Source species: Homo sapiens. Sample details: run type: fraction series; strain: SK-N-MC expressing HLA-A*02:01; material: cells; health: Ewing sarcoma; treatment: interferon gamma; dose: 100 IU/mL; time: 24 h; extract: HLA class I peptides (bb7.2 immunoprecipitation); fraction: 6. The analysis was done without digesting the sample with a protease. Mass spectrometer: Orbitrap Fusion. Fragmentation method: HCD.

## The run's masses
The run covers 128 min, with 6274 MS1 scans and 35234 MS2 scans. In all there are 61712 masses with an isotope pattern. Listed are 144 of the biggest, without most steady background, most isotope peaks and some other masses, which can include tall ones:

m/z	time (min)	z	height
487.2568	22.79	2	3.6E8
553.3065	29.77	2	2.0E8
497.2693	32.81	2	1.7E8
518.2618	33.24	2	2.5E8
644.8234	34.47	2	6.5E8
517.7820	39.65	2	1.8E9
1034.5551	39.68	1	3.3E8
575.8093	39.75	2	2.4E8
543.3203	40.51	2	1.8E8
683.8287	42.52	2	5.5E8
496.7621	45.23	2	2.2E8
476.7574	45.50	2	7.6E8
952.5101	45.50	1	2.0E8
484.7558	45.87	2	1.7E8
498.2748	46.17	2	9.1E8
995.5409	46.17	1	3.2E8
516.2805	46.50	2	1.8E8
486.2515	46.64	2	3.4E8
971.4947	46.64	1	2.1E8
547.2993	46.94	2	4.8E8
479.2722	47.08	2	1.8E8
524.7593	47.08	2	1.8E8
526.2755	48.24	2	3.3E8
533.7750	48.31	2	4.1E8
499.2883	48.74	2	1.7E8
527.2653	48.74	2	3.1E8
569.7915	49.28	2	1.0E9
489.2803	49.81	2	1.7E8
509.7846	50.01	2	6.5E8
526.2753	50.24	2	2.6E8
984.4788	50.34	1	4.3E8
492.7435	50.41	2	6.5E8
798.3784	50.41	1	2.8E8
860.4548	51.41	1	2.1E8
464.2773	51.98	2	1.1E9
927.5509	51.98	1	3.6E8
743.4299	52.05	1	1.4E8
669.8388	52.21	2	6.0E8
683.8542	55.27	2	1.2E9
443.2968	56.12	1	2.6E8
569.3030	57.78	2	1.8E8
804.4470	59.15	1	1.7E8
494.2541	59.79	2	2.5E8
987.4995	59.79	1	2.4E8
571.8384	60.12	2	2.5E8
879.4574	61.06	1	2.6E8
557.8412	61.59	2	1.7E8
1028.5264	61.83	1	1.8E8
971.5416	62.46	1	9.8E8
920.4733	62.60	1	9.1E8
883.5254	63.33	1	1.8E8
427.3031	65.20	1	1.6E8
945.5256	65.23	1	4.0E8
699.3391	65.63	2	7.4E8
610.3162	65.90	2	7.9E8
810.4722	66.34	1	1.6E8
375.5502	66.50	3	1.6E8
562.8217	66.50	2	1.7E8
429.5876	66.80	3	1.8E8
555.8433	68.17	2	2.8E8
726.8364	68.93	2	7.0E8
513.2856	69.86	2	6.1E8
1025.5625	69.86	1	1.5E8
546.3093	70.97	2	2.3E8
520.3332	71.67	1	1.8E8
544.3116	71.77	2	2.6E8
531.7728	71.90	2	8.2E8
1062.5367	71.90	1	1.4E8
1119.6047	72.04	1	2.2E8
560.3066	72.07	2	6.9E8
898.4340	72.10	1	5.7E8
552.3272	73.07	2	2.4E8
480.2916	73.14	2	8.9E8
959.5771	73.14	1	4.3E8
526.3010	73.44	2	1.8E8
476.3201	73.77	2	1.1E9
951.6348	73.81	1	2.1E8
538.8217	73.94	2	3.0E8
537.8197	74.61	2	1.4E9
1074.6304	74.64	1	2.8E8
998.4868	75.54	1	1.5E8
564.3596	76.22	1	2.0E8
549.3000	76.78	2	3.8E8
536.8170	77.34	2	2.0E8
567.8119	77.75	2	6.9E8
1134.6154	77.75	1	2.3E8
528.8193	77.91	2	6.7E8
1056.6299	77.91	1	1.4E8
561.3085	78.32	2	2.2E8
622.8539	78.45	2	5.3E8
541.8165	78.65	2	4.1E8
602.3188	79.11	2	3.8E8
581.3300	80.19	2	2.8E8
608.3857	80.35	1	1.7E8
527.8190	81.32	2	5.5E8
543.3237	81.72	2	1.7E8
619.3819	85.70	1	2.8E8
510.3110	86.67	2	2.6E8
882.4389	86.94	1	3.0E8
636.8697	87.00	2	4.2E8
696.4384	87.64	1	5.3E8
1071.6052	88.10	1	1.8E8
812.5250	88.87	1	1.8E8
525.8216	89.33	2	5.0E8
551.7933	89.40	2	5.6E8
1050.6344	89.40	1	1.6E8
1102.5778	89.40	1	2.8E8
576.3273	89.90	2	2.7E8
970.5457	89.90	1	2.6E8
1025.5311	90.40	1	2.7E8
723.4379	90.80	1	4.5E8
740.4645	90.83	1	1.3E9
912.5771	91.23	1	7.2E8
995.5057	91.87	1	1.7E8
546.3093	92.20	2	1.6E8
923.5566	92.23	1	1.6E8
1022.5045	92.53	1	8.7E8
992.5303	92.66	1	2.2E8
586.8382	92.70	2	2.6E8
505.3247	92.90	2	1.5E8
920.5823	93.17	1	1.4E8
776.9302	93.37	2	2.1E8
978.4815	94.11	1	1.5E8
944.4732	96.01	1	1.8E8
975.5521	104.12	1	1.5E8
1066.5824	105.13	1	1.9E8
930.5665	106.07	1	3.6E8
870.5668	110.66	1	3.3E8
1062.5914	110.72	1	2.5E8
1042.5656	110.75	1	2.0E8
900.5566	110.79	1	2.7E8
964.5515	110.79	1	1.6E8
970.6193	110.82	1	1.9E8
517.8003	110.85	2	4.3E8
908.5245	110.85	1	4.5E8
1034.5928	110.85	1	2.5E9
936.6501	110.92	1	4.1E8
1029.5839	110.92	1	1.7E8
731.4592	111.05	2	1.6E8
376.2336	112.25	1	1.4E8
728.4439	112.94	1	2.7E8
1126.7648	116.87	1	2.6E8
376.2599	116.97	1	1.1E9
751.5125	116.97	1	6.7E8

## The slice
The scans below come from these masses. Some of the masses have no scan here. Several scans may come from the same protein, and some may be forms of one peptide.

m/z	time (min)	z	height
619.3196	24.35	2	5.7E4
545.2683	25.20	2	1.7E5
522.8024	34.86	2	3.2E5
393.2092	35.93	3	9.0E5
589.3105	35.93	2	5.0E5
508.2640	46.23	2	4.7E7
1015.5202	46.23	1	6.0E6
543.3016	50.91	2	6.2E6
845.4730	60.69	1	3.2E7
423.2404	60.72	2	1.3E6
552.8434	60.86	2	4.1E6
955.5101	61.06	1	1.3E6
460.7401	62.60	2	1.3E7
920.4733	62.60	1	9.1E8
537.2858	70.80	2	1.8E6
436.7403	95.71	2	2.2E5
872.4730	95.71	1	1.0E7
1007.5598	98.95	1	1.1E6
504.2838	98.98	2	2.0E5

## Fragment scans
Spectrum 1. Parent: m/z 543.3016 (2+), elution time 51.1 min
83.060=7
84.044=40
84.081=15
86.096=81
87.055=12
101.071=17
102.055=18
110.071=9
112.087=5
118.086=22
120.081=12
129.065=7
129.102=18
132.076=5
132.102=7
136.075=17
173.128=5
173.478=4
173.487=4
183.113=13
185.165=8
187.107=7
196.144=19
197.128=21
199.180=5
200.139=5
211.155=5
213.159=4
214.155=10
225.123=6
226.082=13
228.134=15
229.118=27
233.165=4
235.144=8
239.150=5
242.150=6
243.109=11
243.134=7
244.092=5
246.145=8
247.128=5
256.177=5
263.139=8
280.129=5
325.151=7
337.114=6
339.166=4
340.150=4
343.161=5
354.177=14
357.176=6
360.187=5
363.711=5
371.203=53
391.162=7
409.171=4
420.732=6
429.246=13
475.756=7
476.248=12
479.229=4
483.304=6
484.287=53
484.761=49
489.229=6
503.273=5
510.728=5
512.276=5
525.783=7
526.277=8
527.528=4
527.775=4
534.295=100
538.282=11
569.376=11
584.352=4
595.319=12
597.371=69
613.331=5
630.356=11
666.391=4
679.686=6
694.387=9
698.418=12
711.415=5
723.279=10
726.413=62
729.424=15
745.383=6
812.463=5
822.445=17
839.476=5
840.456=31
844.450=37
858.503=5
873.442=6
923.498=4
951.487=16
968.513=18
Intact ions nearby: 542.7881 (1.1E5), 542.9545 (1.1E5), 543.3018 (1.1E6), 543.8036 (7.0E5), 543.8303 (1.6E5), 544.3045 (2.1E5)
Assignments: 118.09 (y1 +V), 246.15 (y2 +Q), 360.19 (y3 +N), 489.23 (y4 +E), 256.18 (b2 +RV), 371.20 (b3 +D), 484.29 (b4 +I), 597.37 (b5 +L), 726.41 (b6 +E), 363.71 (b6++), 840.46 (b7 +N), 420.73 (b7++), 968.51 (b8 +Q), 484.76 (b8++), 228.13 (y2-H2O), 229.12 (y2-NH3), 343.16 (y3-NH3), 239.15 (b2-NH3), 354.18 (b3-NH3), 822.45 (b7-H2O), 951.49 (b8-NH3), 475.76 (b8-H2O++), 476.25 (b8-NH3++), 569.38 (a5), 698.42 (a6), 812.46 (a7), 534.30 (p-H2O++), 225.12 (internal LE-H2O), 226.08 (internal EN-H2O), 243.11 (internal NQ), 243.13 (internal LE), 244.09 (internal EN), 339.17 (internal LEN-H2O), 357.18 (internal LEN), 84.04 (imm(E-H2O)), 86.10 (imm(L/I)), 87.06 (imm(N)), 101.07 (imm(Q)), 102.06 (imm(E)), 112.09 (imm(R-NH3))
Suggested sequence: RVDILENQV - uncertain; else RVDIIENQV - outside chance
These differ only by I and L, which have the same mass.
Source protein: Glutathione S-transferase Mu 5 (GSTM5, P46439) (or a close relative)

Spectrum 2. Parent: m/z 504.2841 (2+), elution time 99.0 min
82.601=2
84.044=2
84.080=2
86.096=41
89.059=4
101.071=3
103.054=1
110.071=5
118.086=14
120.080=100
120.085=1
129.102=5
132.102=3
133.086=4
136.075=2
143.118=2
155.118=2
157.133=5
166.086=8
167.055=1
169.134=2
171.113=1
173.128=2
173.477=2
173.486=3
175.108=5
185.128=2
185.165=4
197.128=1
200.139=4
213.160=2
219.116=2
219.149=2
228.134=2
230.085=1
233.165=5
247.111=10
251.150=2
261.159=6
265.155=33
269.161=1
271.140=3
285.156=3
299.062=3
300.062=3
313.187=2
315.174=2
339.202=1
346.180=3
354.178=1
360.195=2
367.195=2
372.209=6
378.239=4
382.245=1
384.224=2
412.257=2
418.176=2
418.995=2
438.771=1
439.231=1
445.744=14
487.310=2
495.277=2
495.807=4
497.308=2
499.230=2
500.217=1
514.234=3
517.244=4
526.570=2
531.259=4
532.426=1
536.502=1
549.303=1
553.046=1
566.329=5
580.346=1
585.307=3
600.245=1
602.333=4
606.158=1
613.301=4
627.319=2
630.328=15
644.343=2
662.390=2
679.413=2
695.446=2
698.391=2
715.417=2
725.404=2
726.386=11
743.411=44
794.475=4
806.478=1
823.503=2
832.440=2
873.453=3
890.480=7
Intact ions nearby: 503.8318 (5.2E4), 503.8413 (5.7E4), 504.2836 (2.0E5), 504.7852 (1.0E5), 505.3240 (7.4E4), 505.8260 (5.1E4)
Assignments: 118.09 (y1 +V), 265.16 (y2 +F), 378.24 (y3 +L), 662.39 (y6 +NGI), 247.11 (b2 +VM(ox)), 346.18 (b3 +V), 517.24 (b5 +NG), 630.33 (b6 +I), 743.41 (b7 +L), 890.48 (b8 +F), 499.23 (b5-H2O), 500.22 (b5-NH3), 566.33 (b6-CH4SO), 613.30 (b6-NH3), 679.41 (b7-CH4SO), 725.40 (b7-H2O), 726.39 (b7-NH3), 873.45 (b8-NH3), 219.12 (a2), 602.33 (a6), 715.42 (a7), 495.28 (p-H2O++), 143.12 (internal GI-CO), 171.11 (internal GI), 233.17 (internal LF-CO), 261.16 (internal LF), 271.14 (internal VNG), 285.16 (internal NGI), 384.22 (internal VNGI), 418.18 (internal M(ox)VNG), 86.10 (imm(L/I)), 120.08 (imm(F))
Suggested sequence: VM(ox)VNGILFV - secure
Source protein: Galectin-9 (LGALS9, O00182)

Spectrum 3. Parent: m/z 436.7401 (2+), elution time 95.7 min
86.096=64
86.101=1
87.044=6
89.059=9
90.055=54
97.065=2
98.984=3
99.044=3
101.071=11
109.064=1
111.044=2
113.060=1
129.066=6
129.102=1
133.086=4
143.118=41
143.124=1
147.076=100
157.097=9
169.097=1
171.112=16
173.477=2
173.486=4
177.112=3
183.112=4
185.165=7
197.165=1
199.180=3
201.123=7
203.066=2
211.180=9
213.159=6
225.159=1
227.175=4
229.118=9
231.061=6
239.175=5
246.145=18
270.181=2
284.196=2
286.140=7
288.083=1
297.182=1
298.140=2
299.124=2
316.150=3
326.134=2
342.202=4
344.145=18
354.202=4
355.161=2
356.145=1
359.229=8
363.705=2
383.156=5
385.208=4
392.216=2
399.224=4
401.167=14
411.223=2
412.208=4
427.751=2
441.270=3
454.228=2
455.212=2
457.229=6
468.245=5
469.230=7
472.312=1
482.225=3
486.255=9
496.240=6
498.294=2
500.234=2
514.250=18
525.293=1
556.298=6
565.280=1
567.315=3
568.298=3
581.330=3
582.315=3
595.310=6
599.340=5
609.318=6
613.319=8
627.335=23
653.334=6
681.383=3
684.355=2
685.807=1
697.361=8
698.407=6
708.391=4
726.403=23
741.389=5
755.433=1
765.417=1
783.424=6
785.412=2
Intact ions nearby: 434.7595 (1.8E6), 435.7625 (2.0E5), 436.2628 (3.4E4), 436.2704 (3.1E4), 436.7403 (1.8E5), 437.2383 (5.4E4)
Assignments: 90.06 (y1 +A), 147.08 (y2 +G), 246.15 (y3 +V), 359.23 (y4 +L), 472.31 (y5 +L), 171.11 (b2 +GL), 286.14 (b3 +D), 401.17 (b4 +D), 514.25 (b5 +L), 627.34 (b6 +L), 726.40 (b7 +V), 783.42 (b8 +G), 129.07 (y2-H2O), 684.36 (y7-H2O), 383.16 (b4-H2O), 496.24 (b5-H2O), 609.32 (b6-H2O), 708.39 (b7-H2O), 765.42 (b8-H2O), 143.12 (a2), 486.26 (a5), 599.34 (a6), 698.41 (a7), 755.43 (a8), 129.10 (internal VG-CO), 157.10 (internal VG), 185.17 (internal LV-CO), 199.18 (internal LL-CO), 201.12 (internal LD-CO), 203.07 (internal DD-CO), 213.16 (internal LV), 227.18 (internal LL), 229.12 (internal LD), 231.06 (internal DD), 270.18 (internal LVG), 342.20 (internal DLL), 344.15 (internal LDD), 441.27 (internal DLLV), 457.23 (internal LDDL), 86.10 (imm(L/I))
Suggested sequence: GLDDLLVGA - secure
Source protein: Integrin alpha-5 (ITGA5, P08648)

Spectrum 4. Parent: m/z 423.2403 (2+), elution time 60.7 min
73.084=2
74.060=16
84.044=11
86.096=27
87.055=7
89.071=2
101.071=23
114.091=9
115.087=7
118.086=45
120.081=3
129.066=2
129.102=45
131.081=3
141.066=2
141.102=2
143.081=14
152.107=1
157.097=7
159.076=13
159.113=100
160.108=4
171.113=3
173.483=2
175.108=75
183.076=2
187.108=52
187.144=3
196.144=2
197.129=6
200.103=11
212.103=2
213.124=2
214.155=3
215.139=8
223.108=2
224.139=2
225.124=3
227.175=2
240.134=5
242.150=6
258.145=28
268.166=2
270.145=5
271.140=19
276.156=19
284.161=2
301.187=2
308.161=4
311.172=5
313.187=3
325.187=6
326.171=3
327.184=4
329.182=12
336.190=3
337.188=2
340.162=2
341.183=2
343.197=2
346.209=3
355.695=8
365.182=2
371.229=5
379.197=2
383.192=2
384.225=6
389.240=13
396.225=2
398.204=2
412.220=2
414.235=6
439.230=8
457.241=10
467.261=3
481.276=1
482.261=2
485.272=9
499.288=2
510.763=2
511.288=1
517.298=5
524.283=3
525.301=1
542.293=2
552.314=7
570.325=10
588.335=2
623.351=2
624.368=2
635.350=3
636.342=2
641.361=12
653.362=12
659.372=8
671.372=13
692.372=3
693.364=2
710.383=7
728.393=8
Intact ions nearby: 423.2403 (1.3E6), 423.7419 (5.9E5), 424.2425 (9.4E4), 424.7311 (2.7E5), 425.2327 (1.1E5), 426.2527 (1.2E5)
Assignments: 118.09 (y1 +V), 175.11 (y2 +G), 276.16 (y3 +T), 389.24 (y4 +L), 517.30 (y5 +Q), 588.34 (y6 +A), 659.37 (y7 +A), 187.11 (b2 +SV), 258.15 (b3 +A), 329.18 (b4 +A), 457.24 (b5 +Q), 570.33 (b6 +L), 671.37 (b7 +T), 728.39 (b8 +G), 157.10 (y2-H2O), 371.23 (y4-H2O), 499.29 (y5-H2O), 641.36 (y7-H2O), 240.13 (b3-H2O), 311.17 (b4-H2O), 439.23 (b5-H2O), 552.31 (b6-H2O), 653.36 (b7-H2O), 710.38 (b8-H2O), 159.11 (a2), 301.19 (a4), 414.24 (p-H2O++), 115.09 (internal AA-CO), 131.08 (internal TG-CO), 141.07 (internal TG-H2O), 143.08 (internal AA), 159.08 (internal TG), 171.11 (internal VA), 187.14 (internal LT-CO), 197.13 (internal LT-H2O), 200.10 (internal AQ), 214.16 (internal QL-CO), 215.14 (internal LT), 242.15 (internal QL), 271.14 (internal AAQ), 313.19 (internal AQL), 325.19 (internal QLT-H2O), 343.20 (internal QLT), 384.23 (internal AAQL), 74.06 (imm(T)), 84.04 (imm(Q-NH3)), 86.10 (imm(L/I)), 101.07 (imm(Q))
Suggested sequence: SVAAQLTGV - probable
Source protein: Zinc finger CCHC domain-containing protein 3 (ZCCHC3, Q9NUD5)

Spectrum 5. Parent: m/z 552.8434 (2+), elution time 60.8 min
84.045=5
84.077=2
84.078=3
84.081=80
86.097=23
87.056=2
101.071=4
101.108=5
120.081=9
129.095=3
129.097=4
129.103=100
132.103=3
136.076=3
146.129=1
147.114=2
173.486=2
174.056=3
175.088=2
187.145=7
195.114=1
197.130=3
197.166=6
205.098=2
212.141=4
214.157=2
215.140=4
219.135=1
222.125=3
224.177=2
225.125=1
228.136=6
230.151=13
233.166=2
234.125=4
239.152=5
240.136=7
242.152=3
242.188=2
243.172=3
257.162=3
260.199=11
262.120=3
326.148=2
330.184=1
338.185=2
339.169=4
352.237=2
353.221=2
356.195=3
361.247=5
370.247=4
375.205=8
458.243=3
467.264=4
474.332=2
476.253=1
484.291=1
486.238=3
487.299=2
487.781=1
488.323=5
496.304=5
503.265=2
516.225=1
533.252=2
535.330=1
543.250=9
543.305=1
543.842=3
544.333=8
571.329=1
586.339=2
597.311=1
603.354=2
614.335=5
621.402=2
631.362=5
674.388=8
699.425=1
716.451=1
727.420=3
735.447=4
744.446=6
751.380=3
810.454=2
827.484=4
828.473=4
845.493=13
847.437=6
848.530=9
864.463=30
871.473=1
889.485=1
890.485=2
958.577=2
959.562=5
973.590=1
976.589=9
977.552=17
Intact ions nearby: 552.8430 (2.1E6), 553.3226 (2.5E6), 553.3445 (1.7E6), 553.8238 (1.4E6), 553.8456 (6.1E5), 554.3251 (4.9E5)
Assignments: 132.10 (y1 +L), 260.20 (y2 +K), 361.25 (y3 +T), 474.33 (y4 +L), 621.40 (y5 +F), 735.45 (y6 +N), 848.53 (y7 +L), 976.59 (y8 +Q), 257.16 (b2 +KQ), 370.25 (b3 +L), 484.29 (b4 +N), 631.36 (b5 +F), 744.45 (b6 +L), 845.49 (b7 +T), 973.59 (b8 +K), 487.30 (b8++), 242.19 (y2-H2O), 243.17 (y2-NH3), 958.58 (y8-H2O), 959.56 (y8-NH3), 239.15 (b2-H2O), 240.14 (b2-NH3), 352.24 (b3-H2O), 353.22 (b3-NH3), 467.26 (b4-NH3), 614.34 (b5-NH3), 727.42 (b6-NH3), 827.48 (b7-H2O), 828.47 (b7-NH3), 101.11 (a1), 716.45 (a6), 543.84 (p-H2O++), 544.33 (p-NH3++), 356.20 (internal QLN), 375.21 (internal LNF), 476.25 (internal NFLT), 503.27 (internal QLNF), 84.05 (imm(Q-NH3)), 84.08 (imm(K-NH3)), 86.10 (imm(L/I)), 87.06 (imm(N)), 101.07 (imm(Q)), 120.08 (imm(F))
Suggested sequence: KQLNFLTKL - secure
Source protein: Scaffold protein ILK (ILK, Q13418)

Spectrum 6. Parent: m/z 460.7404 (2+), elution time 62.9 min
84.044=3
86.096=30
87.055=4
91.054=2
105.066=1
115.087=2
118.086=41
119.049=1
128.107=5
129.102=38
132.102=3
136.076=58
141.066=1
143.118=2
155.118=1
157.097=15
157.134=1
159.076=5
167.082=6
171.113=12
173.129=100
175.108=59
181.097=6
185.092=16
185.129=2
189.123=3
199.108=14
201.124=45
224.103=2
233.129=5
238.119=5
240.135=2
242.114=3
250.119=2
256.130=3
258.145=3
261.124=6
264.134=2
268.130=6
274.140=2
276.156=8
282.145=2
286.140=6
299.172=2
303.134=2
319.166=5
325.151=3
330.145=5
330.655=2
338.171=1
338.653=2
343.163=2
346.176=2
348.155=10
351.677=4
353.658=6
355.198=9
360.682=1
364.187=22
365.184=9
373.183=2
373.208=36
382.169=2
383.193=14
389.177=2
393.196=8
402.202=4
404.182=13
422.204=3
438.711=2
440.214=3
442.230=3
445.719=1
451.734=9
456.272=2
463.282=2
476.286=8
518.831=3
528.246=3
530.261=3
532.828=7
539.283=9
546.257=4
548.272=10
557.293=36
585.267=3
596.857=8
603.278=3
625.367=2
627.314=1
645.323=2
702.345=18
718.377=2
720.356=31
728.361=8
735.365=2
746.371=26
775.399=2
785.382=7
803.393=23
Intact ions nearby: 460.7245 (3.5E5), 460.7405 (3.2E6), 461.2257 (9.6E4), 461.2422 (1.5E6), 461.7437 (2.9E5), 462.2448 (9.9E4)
Assignments: 118.09 (y1 +V), 175.11 (y2 +G), 276.16 (y3 +T), 373.21 (y4 +P), 557.29 (y6 +PS), 720.36 (y7 +Y), 201.12 (b2 +SI), 364.19 (b3 +Y), 548.27 (b5 +PS), 645.32 (b6 +P), 746.37 (b7 +T), 803.39 (b8 +G), 157.10 (y2-H2O), 258.15 (y3-H2O), 355.20 (y4-H2O), 442.23 (y5-H2O), 539.28 (y6-H2O), 702.35 (y7-H2O), 346.18 (b3-H2O), 530.26 (b5-H2O), 627.31 (b6-H2O), 728.36 (b7-H2O), 785.38 (b8-H2O), 173.13 (a2), 718.38 (a7), 775.40 (a8), 451.73 (p-H2O++), 141.07 (internal TG-H2O), 159.08 (internal TG), 167.08 (internal PS-H2O), 171.11 (internal PT-CO), 181.10 (internal PT-H2O), 185.09 (internal PS), 199.11 (internal PT), 233.13 (internal YP-CO), 238.12 (internal PTG-H2O), 256.13 (internal PTG), 261.12 (internal YP), 264.13 (internal PSP-H2O), 268.13 (internal SPT-H2O), 282.15 (internal PSP), 286.14 (internal SPT), 330.15 (internal YPS-H2O), 343.16 (internal SPTG), 348.16 (internal YPS), 383.19 (internal PSPT), 440.21 (internal PSPTG), 86.10 (imm(L/I)), 136.08 (imm(Y))
Suggested sequence: SIYPSPTGV - secure
Source protein: Pre-mRNA-processing-splicing factor 8 (PRPF8, Q6P2Q9)

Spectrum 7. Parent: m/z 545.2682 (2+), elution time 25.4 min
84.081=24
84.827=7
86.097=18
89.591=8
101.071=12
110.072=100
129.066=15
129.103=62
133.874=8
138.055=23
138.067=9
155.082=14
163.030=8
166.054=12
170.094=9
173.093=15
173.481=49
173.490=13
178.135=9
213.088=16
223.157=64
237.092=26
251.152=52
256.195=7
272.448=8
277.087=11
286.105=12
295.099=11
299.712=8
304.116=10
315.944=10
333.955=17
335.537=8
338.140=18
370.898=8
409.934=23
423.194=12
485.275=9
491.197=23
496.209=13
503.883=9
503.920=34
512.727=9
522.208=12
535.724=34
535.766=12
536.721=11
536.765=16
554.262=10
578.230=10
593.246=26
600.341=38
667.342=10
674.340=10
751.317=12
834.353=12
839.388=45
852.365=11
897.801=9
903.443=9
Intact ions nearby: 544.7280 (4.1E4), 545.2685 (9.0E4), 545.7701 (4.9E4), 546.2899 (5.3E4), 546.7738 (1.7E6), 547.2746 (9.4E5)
Assignments: 166.05 (y1 +M(ox)), 295.10 (y2 +E), 423.19 (y3 +K), 839.39 (y7), 251.15 (b2 +HL), 554.26 (b5 +SSE), 667.34 (b6 +L), 277.09 (y2-H2O), 223.16 (a2), 286.11 (internal SSE-H2O), 304.12 (internal SSE), 84.08 (imm(K-NH3)), 86.10 (imm(L/I)), 110.07 (imm(H))
Suggested sequence: HLSSELKEM(ox) - secure
Source protein: Serine/arginine repetitive matrix protein 2 (SRRM2, Q9UQ35)

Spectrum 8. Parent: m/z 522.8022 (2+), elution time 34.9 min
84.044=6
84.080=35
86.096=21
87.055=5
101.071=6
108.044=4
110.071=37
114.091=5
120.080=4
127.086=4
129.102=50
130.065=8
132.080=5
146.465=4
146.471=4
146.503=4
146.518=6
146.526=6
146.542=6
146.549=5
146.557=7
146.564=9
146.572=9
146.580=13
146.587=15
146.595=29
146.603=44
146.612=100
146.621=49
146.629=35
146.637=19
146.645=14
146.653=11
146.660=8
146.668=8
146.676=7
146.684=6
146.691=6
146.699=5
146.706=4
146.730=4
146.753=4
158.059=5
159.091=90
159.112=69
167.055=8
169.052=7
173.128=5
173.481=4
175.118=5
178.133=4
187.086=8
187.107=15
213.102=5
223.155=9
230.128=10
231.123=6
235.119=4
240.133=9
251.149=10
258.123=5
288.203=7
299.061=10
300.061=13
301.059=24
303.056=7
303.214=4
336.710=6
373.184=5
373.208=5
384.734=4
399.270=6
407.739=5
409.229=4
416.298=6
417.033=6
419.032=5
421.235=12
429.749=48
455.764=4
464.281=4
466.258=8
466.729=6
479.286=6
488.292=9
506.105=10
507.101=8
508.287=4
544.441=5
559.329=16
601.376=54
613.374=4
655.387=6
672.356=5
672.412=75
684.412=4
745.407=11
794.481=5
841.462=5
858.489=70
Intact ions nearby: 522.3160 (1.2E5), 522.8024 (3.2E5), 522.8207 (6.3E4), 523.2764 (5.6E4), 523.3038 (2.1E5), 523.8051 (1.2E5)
Assignments: 288.20 (y2 +RL), 416.30 (y3 +K), 601.38 (y5 +GQ), 672.41 (y6 +A), 336.71 (y6++), 858.49 (y7 +W), 429.75 (y7++), 479.29 (y8++ +V), 187.11 (b2 +SV), 373.18 (b3 +W), 114.09 (y1-H2O), 399.27 (y3-NH3), 655.39 (y6-NH3), 841.46 (y7-NH3), 421.24 (y7-NH3++), 159.11 (a2), 84.04 (imm(Q-NH3)), 84.08 (imm(K-NH3)), 86.10 (imm(L/I)), 101.07 (imm(Q)), 159.09 (imm(W))
Suggested sequence: SVWAGQKRL - secure
Source protein: Pre-mRNA-processing-splicing factor 8 (PRPF8, Q6P2Q9)

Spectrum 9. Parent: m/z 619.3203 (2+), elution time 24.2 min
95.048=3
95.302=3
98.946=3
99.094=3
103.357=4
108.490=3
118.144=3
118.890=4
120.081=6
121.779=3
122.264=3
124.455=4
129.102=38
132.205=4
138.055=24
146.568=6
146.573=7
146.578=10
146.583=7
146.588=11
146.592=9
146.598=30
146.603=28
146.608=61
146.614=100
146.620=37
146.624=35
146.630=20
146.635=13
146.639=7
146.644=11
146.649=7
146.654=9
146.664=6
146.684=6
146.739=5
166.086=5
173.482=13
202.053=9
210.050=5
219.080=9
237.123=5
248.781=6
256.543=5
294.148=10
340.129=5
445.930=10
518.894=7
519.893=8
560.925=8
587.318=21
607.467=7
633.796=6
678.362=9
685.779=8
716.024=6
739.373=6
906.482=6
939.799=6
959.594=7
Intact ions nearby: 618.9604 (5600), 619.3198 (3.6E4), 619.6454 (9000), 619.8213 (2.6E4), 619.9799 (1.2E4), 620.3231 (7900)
Assignments: no assignments
Suggested sequence: unidentified

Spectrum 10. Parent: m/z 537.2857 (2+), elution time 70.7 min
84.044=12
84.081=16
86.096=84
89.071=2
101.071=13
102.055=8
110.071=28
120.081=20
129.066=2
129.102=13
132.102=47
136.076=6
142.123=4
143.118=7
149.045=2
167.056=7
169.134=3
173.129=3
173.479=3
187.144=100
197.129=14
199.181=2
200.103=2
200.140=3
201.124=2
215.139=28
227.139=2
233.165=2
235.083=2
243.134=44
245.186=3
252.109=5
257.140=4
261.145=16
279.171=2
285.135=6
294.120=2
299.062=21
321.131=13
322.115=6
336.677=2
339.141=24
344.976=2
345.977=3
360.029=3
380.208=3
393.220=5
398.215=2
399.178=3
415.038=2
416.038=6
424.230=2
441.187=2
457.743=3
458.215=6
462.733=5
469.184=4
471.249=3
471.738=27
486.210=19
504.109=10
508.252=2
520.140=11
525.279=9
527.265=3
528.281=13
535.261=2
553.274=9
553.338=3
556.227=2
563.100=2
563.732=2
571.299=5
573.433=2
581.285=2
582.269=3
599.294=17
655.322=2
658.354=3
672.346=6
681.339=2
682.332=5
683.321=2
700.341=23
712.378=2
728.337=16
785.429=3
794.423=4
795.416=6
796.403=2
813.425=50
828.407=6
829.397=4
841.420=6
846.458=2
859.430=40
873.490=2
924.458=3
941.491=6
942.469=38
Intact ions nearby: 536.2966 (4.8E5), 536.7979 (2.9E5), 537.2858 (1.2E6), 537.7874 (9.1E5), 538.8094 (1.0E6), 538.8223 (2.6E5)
Assignments: 132.10 (y1 +L), 261.15 (y2 +E), 658.35 (y5 +HFI), 859.43 (y7 +SN), 215.14 (b2 +TL), 553.27 (b5 +SNH), 700.34 (b6 +F), 813.43 (b7 +I), 942.47 (b8 +E), 471.74 (b8++), 243.13 (y2-H2O), 841.42 (y7-H2O), 197.13 (b2-H2O), 535.26 (b5-H2O), 682.33 (b6-H2O), 683.32 (b6-NH3), 795.42 (b7-H2O), 796.40 (b7-NH3), 398.22 (b7-H2O++), 924.46 (b8-H2O), 462.73 (b8-H2O++), 187.14 (a2), 525.28 (a5), 672.35 (a6), 785.43 (a7), 528.28 (p-H2O++), 173.13 (internal LS-CO), 201.12 (internal LS), 252.11 (internal NH), 257.14 (internal HF-CO), 285.14 (internal HF), 321.13 (internal SNH-H2O), 339.14 (internal SNH), 399.18 (internal NHF), 486.21 (internal SNHF), 527.27 (internal HFIE), 84.04 (imm(E-H2O)), 86.10 (imm(L/I)), 102.06 (imm(E)), 110.07 (imm(H)), 120.08 (imm(F))
Suggested sequence: TLSNHFIEL - secure
Source protein: Lipase maturation factor 1 (LMF1, Q96S06)

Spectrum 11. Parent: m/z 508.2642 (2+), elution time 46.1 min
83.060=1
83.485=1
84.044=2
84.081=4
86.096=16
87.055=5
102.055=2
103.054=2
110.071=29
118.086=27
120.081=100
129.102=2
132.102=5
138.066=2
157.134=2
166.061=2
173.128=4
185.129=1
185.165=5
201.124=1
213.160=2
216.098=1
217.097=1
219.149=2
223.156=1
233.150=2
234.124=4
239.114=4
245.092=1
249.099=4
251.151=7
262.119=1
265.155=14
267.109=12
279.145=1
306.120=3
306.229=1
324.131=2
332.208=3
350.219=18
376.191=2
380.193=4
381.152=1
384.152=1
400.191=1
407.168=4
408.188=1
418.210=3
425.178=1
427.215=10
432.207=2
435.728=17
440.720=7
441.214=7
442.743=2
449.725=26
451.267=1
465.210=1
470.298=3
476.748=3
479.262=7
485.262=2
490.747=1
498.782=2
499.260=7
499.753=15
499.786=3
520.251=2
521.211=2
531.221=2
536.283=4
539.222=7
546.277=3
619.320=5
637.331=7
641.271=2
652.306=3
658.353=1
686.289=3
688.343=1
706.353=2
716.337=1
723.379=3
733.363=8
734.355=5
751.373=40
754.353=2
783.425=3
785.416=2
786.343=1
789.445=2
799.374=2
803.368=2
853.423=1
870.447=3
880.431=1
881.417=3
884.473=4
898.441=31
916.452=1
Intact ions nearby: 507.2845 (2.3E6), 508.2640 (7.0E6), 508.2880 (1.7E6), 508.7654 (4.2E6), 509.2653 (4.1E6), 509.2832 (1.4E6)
Assignments: 118.09 (y1 +V), 265.16 (y2 +F), 803.37 (y7), 916.45 (y8 +L), 213.16 (b2 +VL), 350.22 (b3 +H), 479.26 (b4 +E), 536.28 (b5 +G), 637.33 (b6 +T), 751.37 (b7 +N), 376.19 (b7++), 898.44 (b8 +F), 449.73 (b8++), 786.34 (y7-NH3), 332.21 (b3-H2O), 619.32 (b6-H2O), 733.36 (b7-H2O), 880.43 (b8-H2O), 881.42 (b8-NH3), 440.72 (b8-H2O++), 441.21 (b8-NH3++), 185.17 (a2), 451.27 (a4), 723.38 (a7), 870.45 (a8), 499.26 (p-H2O++), 499.75 (p-NH3++), 216.10 (internal TN), 223.16 (internal LH-CO), 234.12 (internal NF-CO), 239.11 (internal HE-CO), 249.10 (internal HE-H2O), 251.15 (internal LH), 262.12 (internal NF), 267.11 (internal HE), 306.12 (internal HEG-H2O), 324.13 (internal HEG), 380.19 (internal LHE), 425.18 (internal HEGT), 84.04 (imm(E-H2O)), 86.10 (imm(L/I)), 87.06 (imm(N)), 102.06 (imm(E)), 110.07 (imm(H)), 120.08 (imm(F))
Suggested sequence: VLHEGTNFV - secure
Source protein: Scaffold protein ILK (ILK, Q13418)

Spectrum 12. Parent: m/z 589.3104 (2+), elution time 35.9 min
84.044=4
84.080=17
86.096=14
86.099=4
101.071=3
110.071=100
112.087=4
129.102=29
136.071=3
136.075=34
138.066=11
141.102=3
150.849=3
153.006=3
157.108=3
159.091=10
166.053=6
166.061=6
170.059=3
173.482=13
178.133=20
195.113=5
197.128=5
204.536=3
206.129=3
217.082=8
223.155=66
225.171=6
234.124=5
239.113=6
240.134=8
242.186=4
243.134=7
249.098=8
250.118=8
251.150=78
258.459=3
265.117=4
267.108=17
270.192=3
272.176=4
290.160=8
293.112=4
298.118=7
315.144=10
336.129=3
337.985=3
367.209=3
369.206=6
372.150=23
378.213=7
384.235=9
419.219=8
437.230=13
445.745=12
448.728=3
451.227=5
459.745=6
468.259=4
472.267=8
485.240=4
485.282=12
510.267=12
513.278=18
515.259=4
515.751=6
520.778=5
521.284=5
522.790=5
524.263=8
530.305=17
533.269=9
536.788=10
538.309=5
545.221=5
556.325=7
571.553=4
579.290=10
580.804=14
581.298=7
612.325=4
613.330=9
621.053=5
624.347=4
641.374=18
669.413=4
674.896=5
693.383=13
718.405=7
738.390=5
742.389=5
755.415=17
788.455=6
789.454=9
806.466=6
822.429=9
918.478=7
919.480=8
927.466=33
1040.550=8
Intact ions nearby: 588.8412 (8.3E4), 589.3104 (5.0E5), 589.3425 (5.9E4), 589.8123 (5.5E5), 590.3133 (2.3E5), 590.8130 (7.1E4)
Assignments: 372.15 (y3 +HES), 485.24 (y4 +I), 613.33 (y5 +K), 927.47 (y7 +WQ), 1040.55 (y8 +L), 520.78 (y8++), 251.15 (b2 +HL), 437.23 (b3 +W), 693.38 (b5 +QK), 806.47 (b6 +I), 472.27 (b7++ +H), 536.79 (b8++ +E), 217.08 (y2-H2O), 419.22 (b3-H2O), 788.46 (b6-H2O), 223.16 (a2), 239.11 (internal HE-CO), 242.19 (internal KI), 249.10 (internal HE-H2O), 267.11 (internal HE), 315.14 (internal WQ), 556.33 (internal LWQK), 84.04 (imm(E-H2O)), 84.08 (imm(K-NH3)), 86.10 (imm(L/I)), 101.07 (imm(Q)), 110.07 (imm(H)), 159.09 (imm(W)), 521.28 (y8++ 13C)
Suggested sequence: HLWQKIHES - secure
Source protein: Pre-mRNA-processing-splicing factor 8 (PRPF8, Q6P2Q9)
Apparently also in the isolation window: RLNEKNYEL (2+, m/z 589.81): 270.19 (b2), 384.24 (b3), 513.28 (b4), 641.37 (b5), 755.42 (b6), 918.48 (b7)

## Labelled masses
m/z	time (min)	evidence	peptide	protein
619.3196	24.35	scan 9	unknown	-
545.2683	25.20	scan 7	HLSSELKEM(ox)	SRRM2
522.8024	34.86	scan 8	SVWAGQKRL	PRPF8
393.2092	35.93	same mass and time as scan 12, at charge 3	HLWQKIHES	PRPF8
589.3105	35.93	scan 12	HLWQKIHES	PRPF8
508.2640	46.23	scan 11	VLHEGTNFV	ILK
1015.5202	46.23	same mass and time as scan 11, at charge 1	VLHEGTNFV	ILK
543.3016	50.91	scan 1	RVDILENQV (I or L uncertain)	GSTM5 (or a close relative)
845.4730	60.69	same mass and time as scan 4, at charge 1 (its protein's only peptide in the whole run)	SVAAQLTGV	ZCCHC3 (rests on one peptide)
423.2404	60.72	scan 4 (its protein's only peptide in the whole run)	SVAAQLTGV	ZCCHC3 (rests on one peptide)
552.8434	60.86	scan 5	KQLNFLTKL	ILK
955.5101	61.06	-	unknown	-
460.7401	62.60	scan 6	SIYPSPTGV	PRPF8
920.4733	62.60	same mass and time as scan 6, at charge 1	SIYPSPTGV	PRPF8
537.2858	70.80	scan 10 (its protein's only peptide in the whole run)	TLSNHFIEL	LMF1 (rests on one peptide)
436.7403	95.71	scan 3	GLDDLLVGA	ITGA5
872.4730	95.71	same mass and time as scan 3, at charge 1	GLDDLLVGA	ITGA5
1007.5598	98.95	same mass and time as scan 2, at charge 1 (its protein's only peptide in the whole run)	VM(ox)VNGILFV	LGALS9 (rests on one peptide)
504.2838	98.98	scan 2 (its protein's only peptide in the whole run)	VM(ox)VNGILFV	LGALS9 (rests on one peptide)

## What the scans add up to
- Scans 5 and 11: 2 peptides of Scaffold protein ILK (ILK, Q13418). These scans cover residues 191-199 and 280-288 of its 452 residues.
- Scans 6, 8 and 12: 3 peptides of Pre-mRNA-processing-splicing factor 8 (PRPF8, Q6P2Q9). These scans cover residues 1580-1588, 1693-1701 and 1825-1833 of its 2335 residues.